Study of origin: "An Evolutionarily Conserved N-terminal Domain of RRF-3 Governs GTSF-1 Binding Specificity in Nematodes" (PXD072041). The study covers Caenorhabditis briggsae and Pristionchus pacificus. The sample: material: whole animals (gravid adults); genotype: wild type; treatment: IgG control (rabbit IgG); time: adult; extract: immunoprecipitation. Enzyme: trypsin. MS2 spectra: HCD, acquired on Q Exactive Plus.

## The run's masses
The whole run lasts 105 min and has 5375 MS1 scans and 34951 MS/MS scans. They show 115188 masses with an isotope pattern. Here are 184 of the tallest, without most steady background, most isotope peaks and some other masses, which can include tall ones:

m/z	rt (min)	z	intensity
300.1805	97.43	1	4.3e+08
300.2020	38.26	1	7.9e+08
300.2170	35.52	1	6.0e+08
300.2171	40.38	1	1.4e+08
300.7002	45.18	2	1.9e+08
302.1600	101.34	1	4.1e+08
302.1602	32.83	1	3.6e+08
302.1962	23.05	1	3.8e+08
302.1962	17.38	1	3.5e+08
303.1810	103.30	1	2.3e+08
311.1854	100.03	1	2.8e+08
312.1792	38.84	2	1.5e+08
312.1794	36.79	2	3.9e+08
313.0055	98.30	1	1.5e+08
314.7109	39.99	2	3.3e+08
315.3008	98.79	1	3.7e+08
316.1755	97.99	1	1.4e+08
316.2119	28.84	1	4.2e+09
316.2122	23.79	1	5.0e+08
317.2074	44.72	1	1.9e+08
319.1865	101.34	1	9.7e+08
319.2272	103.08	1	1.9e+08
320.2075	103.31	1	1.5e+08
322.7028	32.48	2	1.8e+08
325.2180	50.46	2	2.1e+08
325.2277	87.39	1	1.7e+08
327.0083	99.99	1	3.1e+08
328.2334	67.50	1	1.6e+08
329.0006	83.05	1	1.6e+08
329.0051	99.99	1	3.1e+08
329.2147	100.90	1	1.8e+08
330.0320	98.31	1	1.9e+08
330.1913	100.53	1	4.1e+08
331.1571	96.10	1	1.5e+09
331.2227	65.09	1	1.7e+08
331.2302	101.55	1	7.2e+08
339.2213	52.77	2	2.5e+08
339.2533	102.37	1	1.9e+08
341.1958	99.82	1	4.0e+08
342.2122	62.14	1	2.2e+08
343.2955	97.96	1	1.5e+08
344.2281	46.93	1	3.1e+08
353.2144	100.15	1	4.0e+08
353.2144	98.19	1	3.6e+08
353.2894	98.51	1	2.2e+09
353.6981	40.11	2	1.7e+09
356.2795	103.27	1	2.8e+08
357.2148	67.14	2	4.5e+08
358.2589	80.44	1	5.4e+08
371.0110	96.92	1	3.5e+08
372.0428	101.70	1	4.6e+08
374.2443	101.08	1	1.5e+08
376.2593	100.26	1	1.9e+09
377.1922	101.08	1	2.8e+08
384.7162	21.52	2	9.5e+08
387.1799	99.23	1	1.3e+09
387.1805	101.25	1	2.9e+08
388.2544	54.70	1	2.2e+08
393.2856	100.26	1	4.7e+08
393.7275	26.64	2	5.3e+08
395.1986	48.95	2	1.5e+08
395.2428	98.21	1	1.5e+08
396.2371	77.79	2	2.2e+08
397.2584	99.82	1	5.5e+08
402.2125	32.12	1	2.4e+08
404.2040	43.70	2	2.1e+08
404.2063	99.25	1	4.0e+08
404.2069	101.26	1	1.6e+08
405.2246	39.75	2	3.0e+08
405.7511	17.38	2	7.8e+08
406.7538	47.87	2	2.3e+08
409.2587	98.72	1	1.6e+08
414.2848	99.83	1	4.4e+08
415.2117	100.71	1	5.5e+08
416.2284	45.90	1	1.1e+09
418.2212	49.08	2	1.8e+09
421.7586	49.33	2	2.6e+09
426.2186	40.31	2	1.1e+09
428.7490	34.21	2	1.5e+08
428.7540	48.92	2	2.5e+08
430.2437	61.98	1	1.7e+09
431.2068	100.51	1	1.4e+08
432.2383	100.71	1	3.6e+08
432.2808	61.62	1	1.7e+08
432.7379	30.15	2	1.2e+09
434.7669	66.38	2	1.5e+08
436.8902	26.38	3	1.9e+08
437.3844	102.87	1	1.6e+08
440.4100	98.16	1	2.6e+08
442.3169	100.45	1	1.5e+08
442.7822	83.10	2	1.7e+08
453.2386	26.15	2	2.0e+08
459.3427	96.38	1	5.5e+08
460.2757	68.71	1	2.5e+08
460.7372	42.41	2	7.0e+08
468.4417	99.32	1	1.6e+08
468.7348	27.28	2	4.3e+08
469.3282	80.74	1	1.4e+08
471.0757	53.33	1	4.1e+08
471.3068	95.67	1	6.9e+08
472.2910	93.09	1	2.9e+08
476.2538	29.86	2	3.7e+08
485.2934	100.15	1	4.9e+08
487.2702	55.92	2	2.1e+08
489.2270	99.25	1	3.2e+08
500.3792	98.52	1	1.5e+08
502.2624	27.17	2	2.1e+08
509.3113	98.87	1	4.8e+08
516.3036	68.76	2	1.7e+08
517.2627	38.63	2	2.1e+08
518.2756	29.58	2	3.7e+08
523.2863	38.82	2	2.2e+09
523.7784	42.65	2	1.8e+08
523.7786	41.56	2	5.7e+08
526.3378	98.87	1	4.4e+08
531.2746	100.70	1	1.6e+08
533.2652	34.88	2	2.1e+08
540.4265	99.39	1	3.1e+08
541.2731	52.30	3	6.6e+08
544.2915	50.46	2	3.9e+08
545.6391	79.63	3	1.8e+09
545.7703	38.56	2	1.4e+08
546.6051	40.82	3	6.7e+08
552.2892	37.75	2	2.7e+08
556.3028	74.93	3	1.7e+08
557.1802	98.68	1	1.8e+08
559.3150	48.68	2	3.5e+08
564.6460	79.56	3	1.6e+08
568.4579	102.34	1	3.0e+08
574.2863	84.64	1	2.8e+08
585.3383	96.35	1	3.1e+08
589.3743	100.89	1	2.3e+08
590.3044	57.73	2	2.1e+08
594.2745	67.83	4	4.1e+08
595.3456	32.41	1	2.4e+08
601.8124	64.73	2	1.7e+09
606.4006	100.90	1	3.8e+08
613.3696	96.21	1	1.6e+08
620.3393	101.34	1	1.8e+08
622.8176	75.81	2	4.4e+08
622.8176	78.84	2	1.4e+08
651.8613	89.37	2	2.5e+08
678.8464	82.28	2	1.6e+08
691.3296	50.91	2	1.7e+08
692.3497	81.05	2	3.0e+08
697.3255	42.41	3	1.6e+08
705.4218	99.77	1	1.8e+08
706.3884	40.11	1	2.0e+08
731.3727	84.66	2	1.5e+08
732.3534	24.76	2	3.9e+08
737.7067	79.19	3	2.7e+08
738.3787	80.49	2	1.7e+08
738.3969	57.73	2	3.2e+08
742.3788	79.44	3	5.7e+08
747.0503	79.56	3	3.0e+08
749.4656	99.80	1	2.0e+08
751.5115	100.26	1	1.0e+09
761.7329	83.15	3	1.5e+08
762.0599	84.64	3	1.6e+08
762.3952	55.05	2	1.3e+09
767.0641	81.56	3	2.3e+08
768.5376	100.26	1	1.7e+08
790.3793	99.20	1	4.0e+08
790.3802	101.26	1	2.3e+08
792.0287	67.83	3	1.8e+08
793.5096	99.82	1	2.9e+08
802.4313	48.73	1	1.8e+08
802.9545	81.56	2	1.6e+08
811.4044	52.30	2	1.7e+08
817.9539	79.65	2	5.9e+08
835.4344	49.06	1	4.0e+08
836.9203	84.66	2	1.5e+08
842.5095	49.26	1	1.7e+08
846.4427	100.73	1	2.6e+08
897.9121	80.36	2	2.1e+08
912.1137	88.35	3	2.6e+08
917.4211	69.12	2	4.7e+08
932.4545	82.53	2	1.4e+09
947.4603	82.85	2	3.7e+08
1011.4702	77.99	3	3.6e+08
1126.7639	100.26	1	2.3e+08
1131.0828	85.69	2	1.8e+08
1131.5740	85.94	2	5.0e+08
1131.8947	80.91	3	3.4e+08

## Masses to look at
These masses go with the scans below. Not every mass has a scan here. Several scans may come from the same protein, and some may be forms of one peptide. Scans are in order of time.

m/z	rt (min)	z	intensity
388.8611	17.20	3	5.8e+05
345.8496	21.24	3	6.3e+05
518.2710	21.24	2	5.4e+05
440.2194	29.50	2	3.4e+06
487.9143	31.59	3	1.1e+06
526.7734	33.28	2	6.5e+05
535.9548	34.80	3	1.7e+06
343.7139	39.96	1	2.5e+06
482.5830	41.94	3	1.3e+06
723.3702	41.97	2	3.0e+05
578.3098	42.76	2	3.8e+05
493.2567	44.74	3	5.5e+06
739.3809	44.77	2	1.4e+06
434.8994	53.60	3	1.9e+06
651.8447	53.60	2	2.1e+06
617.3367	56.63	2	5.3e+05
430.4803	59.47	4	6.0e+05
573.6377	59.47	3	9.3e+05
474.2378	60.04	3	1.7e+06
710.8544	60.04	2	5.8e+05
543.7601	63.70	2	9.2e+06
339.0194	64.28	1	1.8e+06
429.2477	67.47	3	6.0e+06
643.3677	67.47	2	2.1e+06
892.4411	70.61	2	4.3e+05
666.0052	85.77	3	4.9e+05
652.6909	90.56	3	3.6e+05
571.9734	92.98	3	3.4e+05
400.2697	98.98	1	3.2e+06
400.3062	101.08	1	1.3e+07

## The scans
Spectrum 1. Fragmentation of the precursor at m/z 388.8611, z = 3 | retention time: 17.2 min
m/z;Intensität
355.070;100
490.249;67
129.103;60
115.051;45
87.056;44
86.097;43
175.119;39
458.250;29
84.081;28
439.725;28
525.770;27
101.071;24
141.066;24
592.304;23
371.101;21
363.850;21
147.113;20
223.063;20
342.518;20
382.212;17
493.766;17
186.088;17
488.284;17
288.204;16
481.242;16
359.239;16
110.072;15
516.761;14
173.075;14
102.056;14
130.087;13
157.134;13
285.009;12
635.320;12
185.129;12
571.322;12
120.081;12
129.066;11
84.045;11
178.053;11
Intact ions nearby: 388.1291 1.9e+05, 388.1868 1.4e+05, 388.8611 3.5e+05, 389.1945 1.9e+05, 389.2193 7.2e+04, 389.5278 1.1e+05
Matched peaks:
y(1) +R 175.119
y(2) +L 288.204
y(3) +A 359.239
y(4) +E 488.284
y(5) +M(+15.99) 635.320
y(6)^2 +K 382.212
y(7)^2 +D 439.725
y(8)^2 +T 490.249
y(9)^2 +A 525.770
b(2) +GG 115.051
b(3) +A 186.088
y(5)-CH4SO 571.322
y(8)-CH4SO^2 458.250
y(8)-H2O^2 481.242
y(9)-CH4SO^2 493.766
y(9)-H2O^2 516.761
a(2) 87.056
internal-GA-CO 101.071
internal-GA 129.066
internal-AL-CO 157.134
internal-AL 185.129
immonium E-H2O 84.045
immonium K-NH3 84.081
immonium L/I 86.097
immonium E 102.056
Putative IDs: {"GGATDKM(+15.99)EALR": "near certain, 99%"}

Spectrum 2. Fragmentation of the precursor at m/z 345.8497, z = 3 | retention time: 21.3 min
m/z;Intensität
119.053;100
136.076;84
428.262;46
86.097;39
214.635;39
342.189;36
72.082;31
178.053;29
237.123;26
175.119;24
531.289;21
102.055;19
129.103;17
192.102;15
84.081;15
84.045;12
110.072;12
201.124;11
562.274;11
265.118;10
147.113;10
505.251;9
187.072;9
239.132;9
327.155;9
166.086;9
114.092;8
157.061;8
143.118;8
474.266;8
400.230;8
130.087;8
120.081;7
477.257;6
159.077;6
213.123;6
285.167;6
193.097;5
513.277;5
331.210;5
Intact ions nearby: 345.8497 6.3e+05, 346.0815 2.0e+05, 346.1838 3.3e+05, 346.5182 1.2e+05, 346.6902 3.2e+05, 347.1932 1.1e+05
Matched peaks:
y(1) +R 175.119
y(4) +EGI 474.266
y(5) +G 531.289
b(2) +RQ 285.167
b(3) +G 342.189
b(4) +Y 505.251
b(5) +G 562.274
y(5)-H2O 513.277
a(4) 477.257
immonium E-H2O 84.045
immonium L/I 86.097
immonium E 102.055
immonium Y 136.076
Putative IDs: {"RQGYGEGIR": "near certain, 99%"}

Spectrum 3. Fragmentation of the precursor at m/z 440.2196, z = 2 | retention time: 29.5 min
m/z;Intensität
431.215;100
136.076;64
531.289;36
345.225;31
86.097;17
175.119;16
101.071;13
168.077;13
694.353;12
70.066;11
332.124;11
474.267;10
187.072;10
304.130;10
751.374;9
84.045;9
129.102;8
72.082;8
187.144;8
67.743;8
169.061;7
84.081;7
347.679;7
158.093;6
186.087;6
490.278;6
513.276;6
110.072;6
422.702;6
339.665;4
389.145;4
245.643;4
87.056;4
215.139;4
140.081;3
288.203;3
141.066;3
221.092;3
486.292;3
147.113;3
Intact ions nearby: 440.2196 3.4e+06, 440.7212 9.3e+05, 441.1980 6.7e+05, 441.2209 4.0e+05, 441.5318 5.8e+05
Against scan 2, this peptide measures about 156.10 Da lighter. Shared peaks include scan 2's y(1), y(4) and y(5). Shifted by that mass: scan 2's b(3) to 186.087 (b(2) here).
Matched peaks:
y(1) +R 175.119
y(2) +I 288.203
y(3) +G 345.225
y(4) +E 474.267
y(5) +G 531.289
y(6) +Y 694.353
y(6)^2 347.679
y(7) +G 751.374
b(2) +QG 186.087
y(5)-H2O 513.276
b(2)-H2O 168.077
b(2)-NH3 169.061
b(3)-NH3 332.124
b(4)-NH3 389.145
a(1) 101.071
a(2) 158.093
p-H2O^2 431.215
internal-GE 187.072
internal-GY 221.092
immonium E-H2O 84.045
immonium L/I 86.097
immonium Y 136.076
Putative IDs: {"QGYGEGIR": "near certain, 99%"}

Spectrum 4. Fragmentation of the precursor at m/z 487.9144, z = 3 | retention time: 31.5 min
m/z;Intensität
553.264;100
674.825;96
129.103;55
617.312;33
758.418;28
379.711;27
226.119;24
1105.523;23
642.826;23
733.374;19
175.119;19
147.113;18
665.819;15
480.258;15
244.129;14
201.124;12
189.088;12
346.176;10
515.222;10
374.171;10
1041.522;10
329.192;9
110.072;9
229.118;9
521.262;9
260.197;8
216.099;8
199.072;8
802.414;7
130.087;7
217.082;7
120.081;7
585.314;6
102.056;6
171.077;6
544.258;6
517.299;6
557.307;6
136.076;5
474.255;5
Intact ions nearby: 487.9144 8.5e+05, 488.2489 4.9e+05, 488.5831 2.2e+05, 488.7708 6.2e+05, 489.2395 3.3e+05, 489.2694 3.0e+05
Matched peaks:
y(1) +K 147.113
y(2) +L 260.197
y(4) +EQ 517.299
y(6) +SE 733.374
y(10) 1105.523
y(10)^2 553.264
y(11)^2 +K 617.312
y(12)^2 +D 674.825
b(2) +ID 229.118
y(1)-H2O 129.103
y(1)-NH3 130.087
y(10)-CH4SO 1041.522
y(10)-CH4SO^2 521.262
y(10)-H2O^2 544.258
y(11)-CH4SO^2 585.314
y(12)-CH4SO^2 642.826
y(12)-H2O^2 665.819
a(2) 201.124
internal-SE-CO 189.088
internal-SE-H2O 199.072
internal-SE 217.082
internal-PGA 226.119
internal-DK 244.129
immonium E 102.056
Putative IDs: {"IDKPGAM(+15.99)SEEQLK": "near certain, 99%"}

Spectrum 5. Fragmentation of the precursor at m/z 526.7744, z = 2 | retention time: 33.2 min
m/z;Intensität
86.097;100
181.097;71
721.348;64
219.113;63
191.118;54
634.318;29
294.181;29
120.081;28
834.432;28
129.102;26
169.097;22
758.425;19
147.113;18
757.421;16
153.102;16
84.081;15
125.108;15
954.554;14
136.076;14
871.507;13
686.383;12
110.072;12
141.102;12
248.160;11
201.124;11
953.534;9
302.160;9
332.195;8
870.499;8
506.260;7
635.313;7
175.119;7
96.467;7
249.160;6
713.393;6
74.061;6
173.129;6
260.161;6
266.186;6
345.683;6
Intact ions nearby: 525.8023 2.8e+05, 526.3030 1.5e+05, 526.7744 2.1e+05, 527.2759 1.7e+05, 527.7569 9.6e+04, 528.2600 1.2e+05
Matched peaks:
y(1) +K 147.113
y(5) 506.260
y(7) +GA 634.318
y(8) +S 721.348
y(9) +I 834.432
b(2) +AF 219.113
b(3) +I 332.195
y(1)-H2O 129.102
a(2) 191.118
internal-IS-CO 173.129
internal-IS 201.124
immonium K-NH3 84.081
immonium L/I 86.097
immonium F 120.081
Putative IDs: {"AFISGAGQSSK": "very likely, 85%", "other": "long shot, 15%"}

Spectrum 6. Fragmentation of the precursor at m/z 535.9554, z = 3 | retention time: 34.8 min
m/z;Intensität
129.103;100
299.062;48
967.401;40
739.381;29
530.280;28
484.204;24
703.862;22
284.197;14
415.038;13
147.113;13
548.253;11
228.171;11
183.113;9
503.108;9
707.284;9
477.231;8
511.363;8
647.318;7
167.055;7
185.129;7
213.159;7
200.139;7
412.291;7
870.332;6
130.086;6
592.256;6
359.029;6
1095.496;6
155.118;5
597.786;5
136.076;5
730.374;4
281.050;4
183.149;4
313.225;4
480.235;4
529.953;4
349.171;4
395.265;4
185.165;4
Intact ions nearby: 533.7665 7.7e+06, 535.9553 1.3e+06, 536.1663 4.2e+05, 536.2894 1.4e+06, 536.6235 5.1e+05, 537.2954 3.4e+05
Matched peaks:
y(1) +K 147.113
y(3) +SD 349.171
y(5) +GA 477.231
y(6) +D 592.256
y(7) +D 707.284
y(9) +PY 967.401
y(9)^2 484.204
y(10) +K 1095.496
y(10)^2 548.253
y(11)^2 +V 597.786
y(12)^2 +V 647.318
y(13)^2 +L 703.862
y(14)^2 +A 739.381
b(2) +KA 200.139
b(3) +L 313.225
b(4) +V 412.291
b(5) +V 511.363
b(14)^2 730.374
y(1)-H2O 129.103
y(1)-NH3 130.086
b(2)-NH3 183.113
b(4)-NH3 395.265
p-H2O^3 529.953
p-NH3^3 530.280
internal-AL 185.129
internal-LV-CO 185.165
internal-LV 213.159
internal-VK 228.171
internal-ALV 284.197
immonium Y 136.076
Putative IDs: {"KALVVKPYDDGASDK": "near certain, 99%"}

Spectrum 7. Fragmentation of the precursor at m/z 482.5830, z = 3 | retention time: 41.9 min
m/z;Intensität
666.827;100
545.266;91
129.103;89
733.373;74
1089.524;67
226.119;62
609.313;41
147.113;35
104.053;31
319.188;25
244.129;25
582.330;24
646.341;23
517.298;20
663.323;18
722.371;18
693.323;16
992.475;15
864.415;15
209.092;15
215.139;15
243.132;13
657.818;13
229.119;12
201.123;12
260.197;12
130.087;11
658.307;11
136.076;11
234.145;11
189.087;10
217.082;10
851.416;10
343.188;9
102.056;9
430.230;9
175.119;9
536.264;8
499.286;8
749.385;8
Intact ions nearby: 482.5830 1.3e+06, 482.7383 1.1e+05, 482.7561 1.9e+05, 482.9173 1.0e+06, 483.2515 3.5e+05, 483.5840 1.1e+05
Relative to scan 4, the neutral mass is about 15.99 Da lighter. The peaks in common include scan 4's b(2), y(1), y(2), y(4) and y(6). Moved by the same mass, divided by the ion's charge: scan 4's y(10) to 1089.524, y(10)^2 to 545.266, y(11)^2 to 609.313, y(12)^2 to 666.827.
Matched peaks:
y(1) +K 147.113
y(2) +L 260.197
y(4) +EQ 517.298
y(5) +E 646.341
y(6) +S 733.373
y(7) +M 864.415
y(9) +GA 992.475
y(10) +P 1089.524
y(10)^2 545.266
y(11)^2 +K 609.313
y(12)^2 +D 666.827
b(2) +ID 229.119
b(6) 582.330
y(1)-H2O 129.103
y(1)-NH3 130.087
y(4)-H2O 499.286
y(10)-H2O^2 536.264
y(12)-H2O^2 657.818
a(2) 201.123
internal-SE-CO 189.087
internal-SE 217.082
internal-PGA 226.119
internal-DK 244.129
immonium E 102.056
immonium M 104.053
Putative IDs: {"IDKPGAMSEEQLK": "near certain, 99%"}

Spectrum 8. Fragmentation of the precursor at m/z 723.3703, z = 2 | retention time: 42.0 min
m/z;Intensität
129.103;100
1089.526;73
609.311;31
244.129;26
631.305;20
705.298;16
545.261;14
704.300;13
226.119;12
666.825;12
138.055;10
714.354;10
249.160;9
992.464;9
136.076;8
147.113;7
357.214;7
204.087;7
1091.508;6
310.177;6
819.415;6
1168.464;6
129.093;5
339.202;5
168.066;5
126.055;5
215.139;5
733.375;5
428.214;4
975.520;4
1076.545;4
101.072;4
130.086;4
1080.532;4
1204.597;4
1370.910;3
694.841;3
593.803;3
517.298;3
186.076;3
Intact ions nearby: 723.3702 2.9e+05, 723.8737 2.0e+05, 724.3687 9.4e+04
The same neutral mass as scan 7, at another charge and at about the same time. Recurring here: scan 7's y(1), y(4), y(6), y(9), y(10), y(10)^2, y(11)^2 and y(12)^2.
Matched peaks:
y(1) +K 147.113
y(4) +EQL 517.298
y(6) +SE 733.375
y(9) +GAM 992.464
y(10) +P 1089.526
y(10)^2 545.261
y(11)^2 +K 609.311
y(12)^2 +D 666.825
b(3) +IDK 357.214
y(1)-H2O 129.103
y(1)-NH3 130.086
b(3)-H2O 339.202
p-H2O^2 714.354
internal-PGA 226.119
immonium Q 101.072
Putative IDs: {"IDKPGAMSEEQLK": "near certain, 99%"}

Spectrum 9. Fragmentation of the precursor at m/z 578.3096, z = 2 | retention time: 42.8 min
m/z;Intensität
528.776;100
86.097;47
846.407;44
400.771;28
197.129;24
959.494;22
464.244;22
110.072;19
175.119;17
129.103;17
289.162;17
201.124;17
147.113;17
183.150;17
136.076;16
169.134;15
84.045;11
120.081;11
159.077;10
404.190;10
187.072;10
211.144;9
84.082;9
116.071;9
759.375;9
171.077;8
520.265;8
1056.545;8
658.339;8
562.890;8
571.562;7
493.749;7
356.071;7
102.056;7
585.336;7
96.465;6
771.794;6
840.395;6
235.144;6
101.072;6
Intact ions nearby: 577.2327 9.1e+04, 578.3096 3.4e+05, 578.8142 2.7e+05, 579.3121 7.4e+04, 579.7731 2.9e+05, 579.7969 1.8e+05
Matched peaks:
y(1) +R 175.119
y(4) +GGD 404.190
y(7) +NQI 759.375
y(8) +S 846.407
y(9) +I 959.494
y(10) +P 1056.545
y(10)^2 528.776
b(2) +VP 197.129
y(10)-NH3^2 520.265
a(2) 169.134
internal-PI-CO 183.150
internal-IS 201.124
internal-PI 211.144
immonium Q-NH3 84.045
immonium L/I 86.097
immonium Q 101.072
Putative IDs: {"VPISNQIGGDR": "very likely, 95%"}

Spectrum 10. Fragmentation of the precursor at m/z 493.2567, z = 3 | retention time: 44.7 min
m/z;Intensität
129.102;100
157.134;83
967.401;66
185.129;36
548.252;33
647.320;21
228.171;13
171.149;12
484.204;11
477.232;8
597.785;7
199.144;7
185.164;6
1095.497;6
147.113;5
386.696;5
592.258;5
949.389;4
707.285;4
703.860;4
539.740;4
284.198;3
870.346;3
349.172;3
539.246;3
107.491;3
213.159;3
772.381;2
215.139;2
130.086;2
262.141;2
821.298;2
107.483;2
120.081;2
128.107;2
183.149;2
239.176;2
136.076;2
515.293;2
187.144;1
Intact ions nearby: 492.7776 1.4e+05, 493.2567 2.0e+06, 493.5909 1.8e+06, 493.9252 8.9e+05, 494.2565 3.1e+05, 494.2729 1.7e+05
Relative to scan 6, the neutral mass is about 128.10 Da lighter. Recurring here: that scan's y(7), y(9), y(9)^2, y(10), y(10)^2, y(11)^2, y(12)^2 and y(13)^2. Shifted by that mass: that scan's b(3) to 185.129 (b(2) here), b(4) to 284.198 (b(3) here).
Matched peaks:
y(1) +K 147.113
y(2) +D 262.141
y(3) +S 349.172
y(5) +GA 477.232
y(6) +D 592.258
y(7) +D 707.285
y(8) +Y 870.346
y(9) +P 967.401
y(9)^2 484.204
y(10) +K 1095.497
y(10)^2 548.252
y(11)^2 +V 597.785
y(12)^2 +V 647.320
y(13)^2 +L 703.860
b(2) +AL 185.129
b(3) +V 284.198
y(1)-H2O 129.102
y(1)-NH3 130.086
y(9)-H2O 949.389
y(10)-H2O^2 539.246
y(10)-NH3^2 539.740
a(2) 157.134
internal-VV-CO 171.149
internal-LV-CO 185.164
internal-VV 199.144
internal-LV 213.159
internal-VK 228.171
immonium Y 136.076
Putative IDs: {"ALVVKPYDDGASDK": "near certain, 99%"}

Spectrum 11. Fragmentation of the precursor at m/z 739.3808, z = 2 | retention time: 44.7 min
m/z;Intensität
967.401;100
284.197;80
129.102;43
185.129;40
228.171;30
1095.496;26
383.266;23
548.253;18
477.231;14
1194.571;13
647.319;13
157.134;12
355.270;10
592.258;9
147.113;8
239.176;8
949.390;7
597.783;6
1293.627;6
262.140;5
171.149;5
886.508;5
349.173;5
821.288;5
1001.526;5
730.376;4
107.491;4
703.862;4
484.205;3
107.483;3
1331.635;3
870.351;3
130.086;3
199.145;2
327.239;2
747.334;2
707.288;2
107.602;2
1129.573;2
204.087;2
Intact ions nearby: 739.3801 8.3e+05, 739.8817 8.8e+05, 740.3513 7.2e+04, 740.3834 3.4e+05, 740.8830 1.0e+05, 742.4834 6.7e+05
The same neutral mass as scan 10, in a different charge state and at about the same time. Recurring here: scan 10's y(8), y(9), y(9)^2, y(10), y(10)^2, y(11)^2, y(12)^2 and y(13)^2.
Matched peaks:
y(1) +K 147.113
y(2) +D 262.140
y(3) +S 349.173
y(5) +GA 477.231
y(6) +D 592.258
y(7) +D 707.288
y(8) +Y 870.351
y(9) +P 967.401
y(9)^2 484.205
y(10) +K 1095.496
y(10)^2 548.253
y(11) +V 1194.571
y(11)^2 597.783
y(12) +V 1293.627
y(12)^2 647.319
y(13)^2 +L 703.862
b(2) +AL 185.129
b(3) +V 284.197
b(4) +V 383.266
b(8) 886.508
b(9) +D 1001.526
b(13) 1331.635
y(1)-H2O 129.102
y(1)-NH3 130.086
y(9)-H2O 949.390
a(2) 157.134
a(4) 355.270
p-H2O^2 730.376
internal-VV-CO 171.149
internal-VV 199.145
internal-VK 228.171
internal-VVK 327.239
Putative IDs: {"ALVVKPYDDGASDK": "near certain, 99%"}

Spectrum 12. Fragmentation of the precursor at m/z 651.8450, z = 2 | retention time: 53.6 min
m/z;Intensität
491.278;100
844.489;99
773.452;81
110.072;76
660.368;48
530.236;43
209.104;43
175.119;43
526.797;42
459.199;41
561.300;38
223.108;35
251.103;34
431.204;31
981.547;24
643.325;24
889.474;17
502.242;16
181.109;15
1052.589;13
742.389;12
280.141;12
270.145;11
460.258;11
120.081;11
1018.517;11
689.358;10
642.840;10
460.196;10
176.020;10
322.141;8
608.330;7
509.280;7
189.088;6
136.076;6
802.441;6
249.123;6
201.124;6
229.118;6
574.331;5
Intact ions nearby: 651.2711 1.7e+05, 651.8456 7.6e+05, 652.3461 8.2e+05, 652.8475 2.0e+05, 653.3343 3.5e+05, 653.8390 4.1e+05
Matched peaks:
y(1) +R 175.119
y(5) 561.300
y(6) +V 660.368
y(7) +L 773.452
y(8) +A 844.489
y(9) +H 981.547
y(9)^2 491.278
y(10) +A 1052.589
y(10)^2 526.797
y(11)^2 +Y 608.330
b(2) +SY 251.103
b(3) +A 322.141
b(4) +H 459.199
b(5) +A 530.236
b(6) +L 643.325
b(7) +V 742.389
a(2) 223.108
a(4) 431.204
a(5) 502.242
p-H2O^2 642.840
internal-AH-CO 181.109
internal-VT 201.124
internal-AH 209.104
internal-ID 229.118
internal-AHA 280.141
immonium H 110.072
immonium Y 136.076
Putative IDs: {"SYAHALVTGIDR": "near certain, 99%"}

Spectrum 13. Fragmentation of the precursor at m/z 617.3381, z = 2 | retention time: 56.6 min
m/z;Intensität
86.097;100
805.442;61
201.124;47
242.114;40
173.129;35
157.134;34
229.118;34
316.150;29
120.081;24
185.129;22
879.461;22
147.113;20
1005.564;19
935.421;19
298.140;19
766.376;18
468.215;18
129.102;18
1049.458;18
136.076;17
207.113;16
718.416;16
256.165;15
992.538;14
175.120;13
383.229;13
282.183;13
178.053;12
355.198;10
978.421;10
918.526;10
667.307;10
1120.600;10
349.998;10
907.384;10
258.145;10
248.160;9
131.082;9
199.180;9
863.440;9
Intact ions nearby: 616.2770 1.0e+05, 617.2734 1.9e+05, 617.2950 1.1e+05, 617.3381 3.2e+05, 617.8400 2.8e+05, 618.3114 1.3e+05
Matched peaks:
y(1) +K 147.113
y(2) +T 248.160
y(7) 718.416
y(8) +S 805.442
y(9) +L 918.526
y(10) +S 1005.564
b(2) +LD 229.118
b(3) +S 316.150
y(1)-H2O 129.102
b(3)-H2O 298.140
a(2) 201.124
internal-AL-CO 157.134
internal-AL 185.129
immonium L/I 86.097
Putative IDs: {"LDSLSAQSALTK": "near certain, 99%"}

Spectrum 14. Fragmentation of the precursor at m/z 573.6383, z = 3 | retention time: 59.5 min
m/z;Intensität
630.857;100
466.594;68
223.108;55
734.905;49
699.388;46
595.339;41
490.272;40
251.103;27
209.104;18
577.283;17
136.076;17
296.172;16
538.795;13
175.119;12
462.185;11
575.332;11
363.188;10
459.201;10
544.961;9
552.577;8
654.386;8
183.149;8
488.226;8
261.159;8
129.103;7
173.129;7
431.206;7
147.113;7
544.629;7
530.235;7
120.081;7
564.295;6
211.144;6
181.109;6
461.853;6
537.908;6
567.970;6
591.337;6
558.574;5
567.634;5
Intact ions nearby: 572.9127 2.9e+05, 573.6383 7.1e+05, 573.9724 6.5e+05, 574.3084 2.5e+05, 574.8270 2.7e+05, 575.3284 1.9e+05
Against scan 12, the neutral mass is about 416.22 Da heavier. The peaks in common include scan 12's b(2), b(4), b(5) and y(1). Shifted by that mass, divided by the ion's charge: that scan's y(9)^2 to 699.388 (y(12)^2 here), y(10)^2 to 734.905 (y(13)^2 here).
Matched peaks:
y(1) +R 175.119
y(4) +RYP 591.337
y(4)^2 296.172
y(9)^2 538.795
y(10)^2 +L 595.339
y(11)^2 +A 630.857
y(12)^2 +H 699.388
y(12)^3 466.594
y(13)^2 +A 734.905
y(13)^3 490.272
y(14)^3 +Y 544.629
b(2) +SY 251.103
b(4) +AH 459.201
b(5) +A 530.235
a(2) 223.108
a(4) 431.206
p-H2O^3 567.634
internal-AH-CO 181.109
internal-AH 209.104
immonium Y 136.076
y(14)^3+i 544.961
p-H2O^3+i 567.970
Putative IDs: {"SYAHALVTGIDRYPR": "near certain, 99%"}

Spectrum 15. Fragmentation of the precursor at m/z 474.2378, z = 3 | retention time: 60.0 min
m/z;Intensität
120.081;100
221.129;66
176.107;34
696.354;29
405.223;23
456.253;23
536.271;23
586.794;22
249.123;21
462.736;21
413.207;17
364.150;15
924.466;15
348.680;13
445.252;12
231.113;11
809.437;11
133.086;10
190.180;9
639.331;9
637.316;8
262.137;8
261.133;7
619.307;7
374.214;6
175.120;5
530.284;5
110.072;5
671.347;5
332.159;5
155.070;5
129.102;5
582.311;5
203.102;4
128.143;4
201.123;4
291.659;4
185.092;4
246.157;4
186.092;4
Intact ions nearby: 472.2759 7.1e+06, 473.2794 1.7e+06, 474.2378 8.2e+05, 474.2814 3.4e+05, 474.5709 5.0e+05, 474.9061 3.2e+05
Matched peaks:
y(1) +R 175.120
y(2) +A 246.157
y(3) +Q 374.214
y(4) +A 445.252
y(5) +H 582.311
y(5)^2 291.659
y(6) +G 639.331
y(7) +G 696.354
y(7)^2 348.680
y(8) +L 809.437
y(8)^2 405.223
y(9) +D 924.466
y(9)^2 462.736
y(10)^2 +F 536.271
y(11)^2 +T 586.794
y(12)^2 +T 637.316
b(2) +FT 249.123
b(2)-H2O 231.113
b(3)-H2O 332.159
a(2) 221.129
internal-TT-H2O 185.092
internal-TT 203.102
internal-TFD 364.150
immonium H 110.072
immonium F 120.081
Putative IDs: {"FTTFDLGGHAQAR": "near certain, 99%"}

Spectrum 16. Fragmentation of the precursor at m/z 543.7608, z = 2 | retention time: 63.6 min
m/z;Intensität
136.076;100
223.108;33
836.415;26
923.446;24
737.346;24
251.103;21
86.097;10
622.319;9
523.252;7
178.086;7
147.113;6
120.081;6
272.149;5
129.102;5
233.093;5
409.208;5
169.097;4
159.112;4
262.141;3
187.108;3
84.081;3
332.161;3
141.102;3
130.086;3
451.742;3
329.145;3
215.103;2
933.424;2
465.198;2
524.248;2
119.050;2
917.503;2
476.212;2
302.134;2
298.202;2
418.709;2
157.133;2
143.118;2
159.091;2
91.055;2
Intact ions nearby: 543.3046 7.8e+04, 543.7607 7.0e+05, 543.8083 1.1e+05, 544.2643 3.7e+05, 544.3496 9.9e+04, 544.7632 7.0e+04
Matched peaks:
y(1) +K 147.113
y(2) +D 262.141
y(3) +F 409.208
y(4) +N 523.252
y(5) +V 622.319
y(6) +D 737.346
y(7) +V 836.415
y(7)^2 418.709
y(8) +S 923.446
b(2) +YS 251.103
b(4) +VD 465.198
y(1)-H2O 129.102
y(1)-NH3 130.086
b(2)-H2O 233.093
b(3)-H2O 332.161
a(2) 223.108
internal-SV-CO 159.112
internal-SV-H2O 169.097
internal-SV 187.108
internal-VD 215.103
internal-SVD 302.134
internal-DVN 329.145
internal-DVNF 476.212
immonium K-NH3 84.081
immonium F 120.081
immonium Y 136.076
Putative IDs: {"YSVDVNFDK": "near certain, 99%"}

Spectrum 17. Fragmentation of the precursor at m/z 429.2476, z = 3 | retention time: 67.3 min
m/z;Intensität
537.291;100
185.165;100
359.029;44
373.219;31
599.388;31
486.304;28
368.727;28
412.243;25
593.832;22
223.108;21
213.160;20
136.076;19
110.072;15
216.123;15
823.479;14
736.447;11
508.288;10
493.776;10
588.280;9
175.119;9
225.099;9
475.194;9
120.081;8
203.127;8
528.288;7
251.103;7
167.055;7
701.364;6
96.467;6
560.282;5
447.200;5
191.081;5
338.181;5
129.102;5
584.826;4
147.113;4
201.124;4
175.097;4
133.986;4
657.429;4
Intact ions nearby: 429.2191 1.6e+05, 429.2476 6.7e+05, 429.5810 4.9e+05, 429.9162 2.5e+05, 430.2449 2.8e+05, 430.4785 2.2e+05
Matched peaks:
y(1) +R 175.119
y(3) +PT 373.219
y(4) +L 486.304
y(5) +L 599.388
y(6) +H 736.447
y(6)^2 368.727
y(7) +S 823.479
y(7)^2 412.243
y(8)^2 +Y 493.776
y(9)^2 +S 537.291
y(10)^2 +I 593.832
b(2) +VI 213.160
y(9)-H2O^2 528.288
y(10)-H2O^2 584.826
a(2) 185.165
internal-IS 201.124
internal-SY-CO 223.108
internal-SH 225.099
internal-SY 251.103
internal-SHL 338.181
internal-SYSH 475.194
immonium H 110.072
immonium Y 136.076
Putative IDs: {"VISYSHLLPTR": "near certain, 99%"}

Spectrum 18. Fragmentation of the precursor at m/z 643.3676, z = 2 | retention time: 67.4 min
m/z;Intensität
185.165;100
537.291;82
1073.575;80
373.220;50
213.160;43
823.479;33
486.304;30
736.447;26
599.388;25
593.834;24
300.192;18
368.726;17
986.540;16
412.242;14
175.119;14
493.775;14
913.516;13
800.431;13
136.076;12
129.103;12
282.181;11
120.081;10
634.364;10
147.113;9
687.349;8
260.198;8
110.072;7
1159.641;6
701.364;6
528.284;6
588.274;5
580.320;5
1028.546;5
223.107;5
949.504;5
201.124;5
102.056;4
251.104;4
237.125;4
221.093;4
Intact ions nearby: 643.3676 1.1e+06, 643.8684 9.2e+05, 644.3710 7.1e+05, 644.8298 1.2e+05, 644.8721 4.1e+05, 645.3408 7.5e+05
The same neutral mass as scan 17, in a different charge state and at about the same time. The peaks in common include scan 17's y(5), y(6), y(6)^2, y(7), y(7)^2, y(8)^2, y(9)^2 and y(10)^2.
Matched peaks:
y(1) +R 175.119
y(3) +PT 373.220
y(4) +L 486.304
y(5) +L 599.388
y(6) +H 736.447
y(6)^2 368.726
y(7) +S 823.479
y(7)^2 412.242
y(8) +Y 986.540
y(8)^2 493.775
y(9) +S 1073.575
y(9)^2 537.291
y(10)^2 +I 593.834
b(2) +VI 213.160
b(3) +S 300.192
b(6) +YSH 687.349
b(7) +L 800.431
b(8) +L 913.516
y(9)-H2O^2 528.284
b(3)-H2O 282.181
a(2) 185.165
p-H2O^2 634.364
internal-IS 201.124
internal-SY-CO 223.107
internal-SY 251.104
immonium H 110.072
immonium Y 136.076
Putative IDs: {"VISYSHLLPTR": "near certain, 99%"}

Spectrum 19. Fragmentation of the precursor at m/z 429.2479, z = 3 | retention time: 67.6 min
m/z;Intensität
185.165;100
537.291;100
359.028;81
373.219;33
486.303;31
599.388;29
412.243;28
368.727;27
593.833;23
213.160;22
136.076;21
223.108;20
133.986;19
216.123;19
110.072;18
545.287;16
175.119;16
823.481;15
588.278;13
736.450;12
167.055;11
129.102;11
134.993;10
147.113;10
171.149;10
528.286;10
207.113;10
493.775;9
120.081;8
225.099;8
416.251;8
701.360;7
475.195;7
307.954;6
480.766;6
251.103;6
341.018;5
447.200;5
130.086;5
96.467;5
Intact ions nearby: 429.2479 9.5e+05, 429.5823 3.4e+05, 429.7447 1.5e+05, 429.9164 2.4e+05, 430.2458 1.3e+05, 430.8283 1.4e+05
The same precursor as scan 17 and at about the same time. Recurring here: scan 17's y(5), y(6), y(6)^2, y(7), y(7)^2, y(8)^2, y(9)^2 and y(10)^2.
Matched peaks:
y(1) +R 175.119
y(3) +PT 373.219
y(4) +L 486.303
y(5) +L 599.388
y(6) +H 736.450
y(6)^2 368.727
y(7) +S 823.481
y(7)^2 412.243
y(8)^2 +Y 493.775
y(9)^2 +S 537.291
y(10)^2 +I 593.833
b(2) +VI 213.160
y(9)-H2O^2 528.286
a(2) 185.165
internal-SY-CO 223.108
internal-SH 225.099
internal-SY 251.103
internal-SYSH 475.195
immonium H 110.072
immonium Y 136.076
Putative IDs: {"VISYSHLLPTR": "near certain, 99%"}

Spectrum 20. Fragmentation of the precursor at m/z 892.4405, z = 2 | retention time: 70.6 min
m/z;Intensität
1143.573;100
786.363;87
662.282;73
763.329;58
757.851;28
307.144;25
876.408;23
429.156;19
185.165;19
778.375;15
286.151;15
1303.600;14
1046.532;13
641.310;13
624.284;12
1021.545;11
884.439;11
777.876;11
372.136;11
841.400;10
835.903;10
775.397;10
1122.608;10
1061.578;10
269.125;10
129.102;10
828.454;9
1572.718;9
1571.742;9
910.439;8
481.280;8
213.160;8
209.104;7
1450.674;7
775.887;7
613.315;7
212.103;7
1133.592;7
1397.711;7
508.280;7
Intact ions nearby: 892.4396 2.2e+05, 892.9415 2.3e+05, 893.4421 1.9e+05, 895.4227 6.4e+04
Matched peaks:
y(2) +C(+57.02)K 307.144
y(5) +PEE 662.282
y(6) +T 763.329
y(7) +I 876.408
y(9) +GL 1046.532
y(10) +P 1143.573
y(11) +C(+57.02) 1303.600
y(13)^2 +PN 757.851
y(14) +G 1571.742
y(14)^2 786.363
y(15)^2 +V 835.903
b(2) +LV 213.160
b(5) +GPN 481.280
b(6) +C(+57.02) 641.310
b(10) 1021.545
b(11) +T 1122.608
y(1)-H2O 129.102
b(6)-NH3 624.284
a(2) 185.165
a(6) 613.315
internal-PN 212.103
internal-GPN 269.125
internal-PNC(+57.02) 372.136
internal-GPNC(+57.02) 429.156
Putative IDs: {"LVGPNC(+57.02)PGLITPEEC(+57.02)K": "near certain, 99%"}

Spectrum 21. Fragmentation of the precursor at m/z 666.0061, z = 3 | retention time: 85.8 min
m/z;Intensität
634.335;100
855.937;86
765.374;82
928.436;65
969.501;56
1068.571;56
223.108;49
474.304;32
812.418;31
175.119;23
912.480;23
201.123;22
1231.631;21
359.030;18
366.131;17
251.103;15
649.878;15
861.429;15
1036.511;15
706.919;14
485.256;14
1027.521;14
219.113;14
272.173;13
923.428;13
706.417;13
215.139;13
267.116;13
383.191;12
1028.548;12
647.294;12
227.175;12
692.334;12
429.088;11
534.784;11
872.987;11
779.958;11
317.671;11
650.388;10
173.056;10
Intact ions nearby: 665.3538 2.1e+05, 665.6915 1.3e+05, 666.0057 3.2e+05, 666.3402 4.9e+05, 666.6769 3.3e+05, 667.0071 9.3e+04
Matched peaks:
y(1) +R 175.119
y(4) +SVL 474.304
y(5) +C(+57.02) 634.335
y(5)^2 317.671
y(6) +M 765.374
y(6)^2 383.191
y(7) +Y 928.436
y(13)^2 812.418
y(14)^2 +S 855.937
y(15)^2 +L 912.480
b(2) +GD 173.056
b(9) 969.501
b(9)^2 485.256
b(10) +V 1068.571
b(10)^2 534.784
b(11) +Y 1231.631
internal-LS 201.123
Putative IDs: {"GDLSTRPLEVYMC(+57.02)SVLR": "near certain, 99%"}

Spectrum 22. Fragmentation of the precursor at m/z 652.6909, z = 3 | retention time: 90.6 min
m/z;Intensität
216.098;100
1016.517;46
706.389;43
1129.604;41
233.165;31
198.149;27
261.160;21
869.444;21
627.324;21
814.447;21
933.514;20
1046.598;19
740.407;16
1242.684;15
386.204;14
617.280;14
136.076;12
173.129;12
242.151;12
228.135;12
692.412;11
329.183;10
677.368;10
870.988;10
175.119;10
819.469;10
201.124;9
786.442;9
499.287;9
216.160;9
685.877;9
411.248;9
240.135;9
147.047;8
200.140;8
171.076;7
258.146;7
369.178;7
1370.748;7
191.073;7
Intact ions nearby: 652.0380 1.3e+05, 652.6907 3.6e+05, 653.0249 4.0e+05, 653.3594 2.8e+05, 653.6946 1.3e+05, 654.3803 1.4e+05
Matched peaks:
y(1) +R 175.119
y(3) +HV 411.248
y(5) +SE 627.324
y(6) +L 740.407
y(7) +E 869.444
y(8) +F 1016.517
y(9) +L 1129.604
y(10) +I 1242.684
y(11) +Q 1370.748
y(11)^2 685.877
y(14)^2 +GSI 814.447
y(15)^2 +I 870.988
b(2) +TN 216.098
b(3) +I 329.183
b(4) +G 386.204
y(11)-NH3^2 677.368
b(4)-NH3 369.178
internal-SI-CO 173.129
internal-NI-CO 200.140
internal-SI 201.124
internal-NI 228.135
internal-LF-CO 233.165
internal-IGS-H2O 240.135
internal-IQ 242.151
internal-IGS 258.146
internal-LF 261.160
Putative IDs: {"TNIGSIQILFELSEHVR": "near certain, 99%"}

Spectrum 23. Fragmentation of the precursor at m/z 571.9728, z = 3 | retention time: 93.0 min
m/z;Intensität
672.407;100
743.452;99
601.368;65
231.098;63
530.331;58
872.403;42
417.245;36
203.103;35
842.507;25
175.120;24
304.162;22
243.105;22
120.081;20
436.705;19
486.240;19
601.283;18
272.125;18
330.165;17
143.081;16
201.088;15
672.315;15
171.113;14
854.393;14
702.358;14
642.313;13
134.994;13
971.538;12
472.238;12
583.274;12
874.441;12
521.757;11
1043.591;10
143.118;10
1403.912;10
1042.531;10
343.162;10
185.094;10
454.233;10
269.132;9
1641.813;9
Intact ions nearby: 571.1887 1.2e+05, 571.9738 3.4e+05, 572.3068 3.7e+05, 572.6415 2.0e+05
Matched peaks:
y(1) +R 175.120
y(2) +E 304.162
y(3) +I 417.245
y(4) +L 530.331
y(5) +A 601.368
y(6) +A 672.407
y(7) +A 743.452
y(8) +V 842.507
y(9) +E 971.538
b(2) +TE 231.098
b(3) +V 330.165
b(5) +AA 472.238
b(6) +E 601.283
b(7) +A 672.315
b(9) +AE 872.403
b(5)-H2O 454.233
b(6)-H2O 583.274
b(9)-H2O 854.393
a(2) 203.103
internal-AA 143.081
internal-VA-CO 143.118
internal-VA 171.113
internal-AE 201.088
internal-AAE 272.125
internal-AAEA 343.162
Putative IDs: {"TEVAAEAAEVAAALIER": "near certain, 99%"}

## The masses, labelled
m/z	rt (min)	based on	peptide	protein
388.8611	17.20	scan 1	GGATDKM(+15.99)EALR	Succinate--CoA ligase [ADP/GDP-forming] subunit alpha, mitochondrial (A0A2A6BIK7)
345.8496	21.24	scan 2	RQGYGEGIR	small monomeric GTPase (A0A2A6BWZ1)
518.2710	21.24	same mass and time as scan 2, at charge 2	RQGYGEGIR	small monomeric GTPase (A0A2A6BWZ1)
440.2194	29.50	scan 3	QGYGEGIR	small monomeric GTPase (A0A2A6BWZ1)
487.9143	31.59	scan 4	IDKPGAM(+15.99)SEEQLK	small monomeric GTPase (A0A2A6BWZ1)
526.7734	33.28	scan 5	AFISGAGQSSK	Nuclear pore complex protein Nup85 (A0A2A6B449)
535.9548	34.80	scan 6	KALVVKPYDDGASDK	Large ribosomal subunit protein eL27 (A0A2A6BIG3)
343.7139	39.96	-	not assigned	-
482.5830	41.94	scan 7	IDKPGAMSEEQLK	small monomeric GTPase (A0A2A6BWZ1)
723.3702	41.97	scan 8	IDKPGAMSEEQLK	small monomeric GTPase (A0A2A6BWZ1)
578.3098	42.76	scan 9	VPISNQIGGDR	Nuclear pore complex protein Nup85 (A0A2A6B449)
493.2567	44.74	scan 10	ALVVKPYDDGASDK	Large ribosomal subunit protein eL27 (A0A2A6BIG3)
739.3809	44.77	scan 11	ALVVKPYDDGASDK	Large ribosomal subunit protein eL27 (A0A2A6BIG3)
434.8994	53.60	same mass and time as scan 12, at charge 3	SYAHALVTGIDR	Large ribosomal subunit protein eL27 (A0A2A6BIG3)
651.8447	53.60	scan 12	SYAHALVTGIDR	Large ribosomal subunit protein eL27 (A0A2A6BIG3)
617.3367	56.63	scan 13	LDSLSAQSALTK	Succinate--CoA ligase [ADP/GDP-forming] subunit alpha, mitochondrial (A0A2A6BIK7)
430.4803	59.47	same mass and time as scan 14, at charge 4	SYAHALVTGIDRYPR	Large ribosomal subunit protein eL27 (A0A2A6BIG3)
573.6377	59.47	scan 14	SYAHALVTGIDRYPR	Large ribosomal subunit protein eL27 (A0A2A6BIG3)
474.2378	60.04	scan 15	FTTFDLGGHAQAR	small monomeric GTPase (A0A2A6BWZ1)
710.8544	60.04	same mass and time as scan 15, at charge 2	FTTFDLGGHAQAR	small monomeric GTPase (A0A2A6BWZ1)
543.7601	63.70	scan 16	YSVDVNFDK	Large ribosomal subunit protein eL27 (A0A2A6BIG3)
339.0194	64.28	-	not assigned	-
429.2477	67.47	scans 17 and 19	VISYSHLLPTR	Large ribosomal subunit protein eL27 (A0A2A6BIG3)
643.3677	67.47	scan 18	VISYSHLLPTR	Large ribosomal subunit protein eL27 (A0A2A6BIG3)
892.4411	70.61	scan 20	LVGPNC(+57.02)PGLITPEEC(+57.02)K	Succinate--CoA ligase [ADP/GDP-forming] subunit alpha, mitochondrial (A0A2A6BIK7)
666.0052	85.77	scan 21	GDLSTRPLEVYMC(+57.02)SVLR	small monomeric GTPase (A0A2A6BWZ1)
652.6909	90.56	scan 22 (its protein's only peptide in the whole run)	TNIGSIQILFELSEHVR	Uncharacterized protein (A0A454Y1Z0) (rests on one peptide)
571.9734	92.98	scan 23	TEVAAEAAEVAAALIER	Succinate--CoA ligase [ADP/GDP-forming] subunit alpha, mitochondrial (A0A2A6BIK7)
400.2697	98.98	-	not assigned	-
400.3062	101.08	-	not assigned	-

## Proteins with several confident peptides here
- Scans 1, 13, 20 and 23: 4 peptides of Succinate--CoA ligase [ADP/GDP-forming] subunit alpha, mitochondrial (WBGene00114227, A0A2A6BIK7, Pristionchus pacificus). These scans cover residues 141-156, 283-293, 620-631 and 1045-1061 of its 1447 residues.
- Scans 2, 3, 4, 7, 8, 15 and 21: 5 peptides of small monomeric GTPase (WBGene00090839, A0A2A6BWZ1, Pristionchus pacificus). These scans cover residues 67-79, 132-144 and 162-187 of its 194 residues.
- Scans 5 and 9: 2 peptides of Nuclear pore complex protein Nup85 (WBGene00114720, A0A2A6B449, Pristionchus pacificus). These scans cover residues 2136-2146 and 2200-2210 of its 2369 residues.
- Scans 6, 10, 11, 12, 14, 16, 17, 18 and 19: 6 peptides of Large ribosomal subunit protein eL27 (WBGene00281659, A0A2A6BIG3, Pristionchus pacificus). These scans cover residues 544-573 and 596-615 of its 658 residues.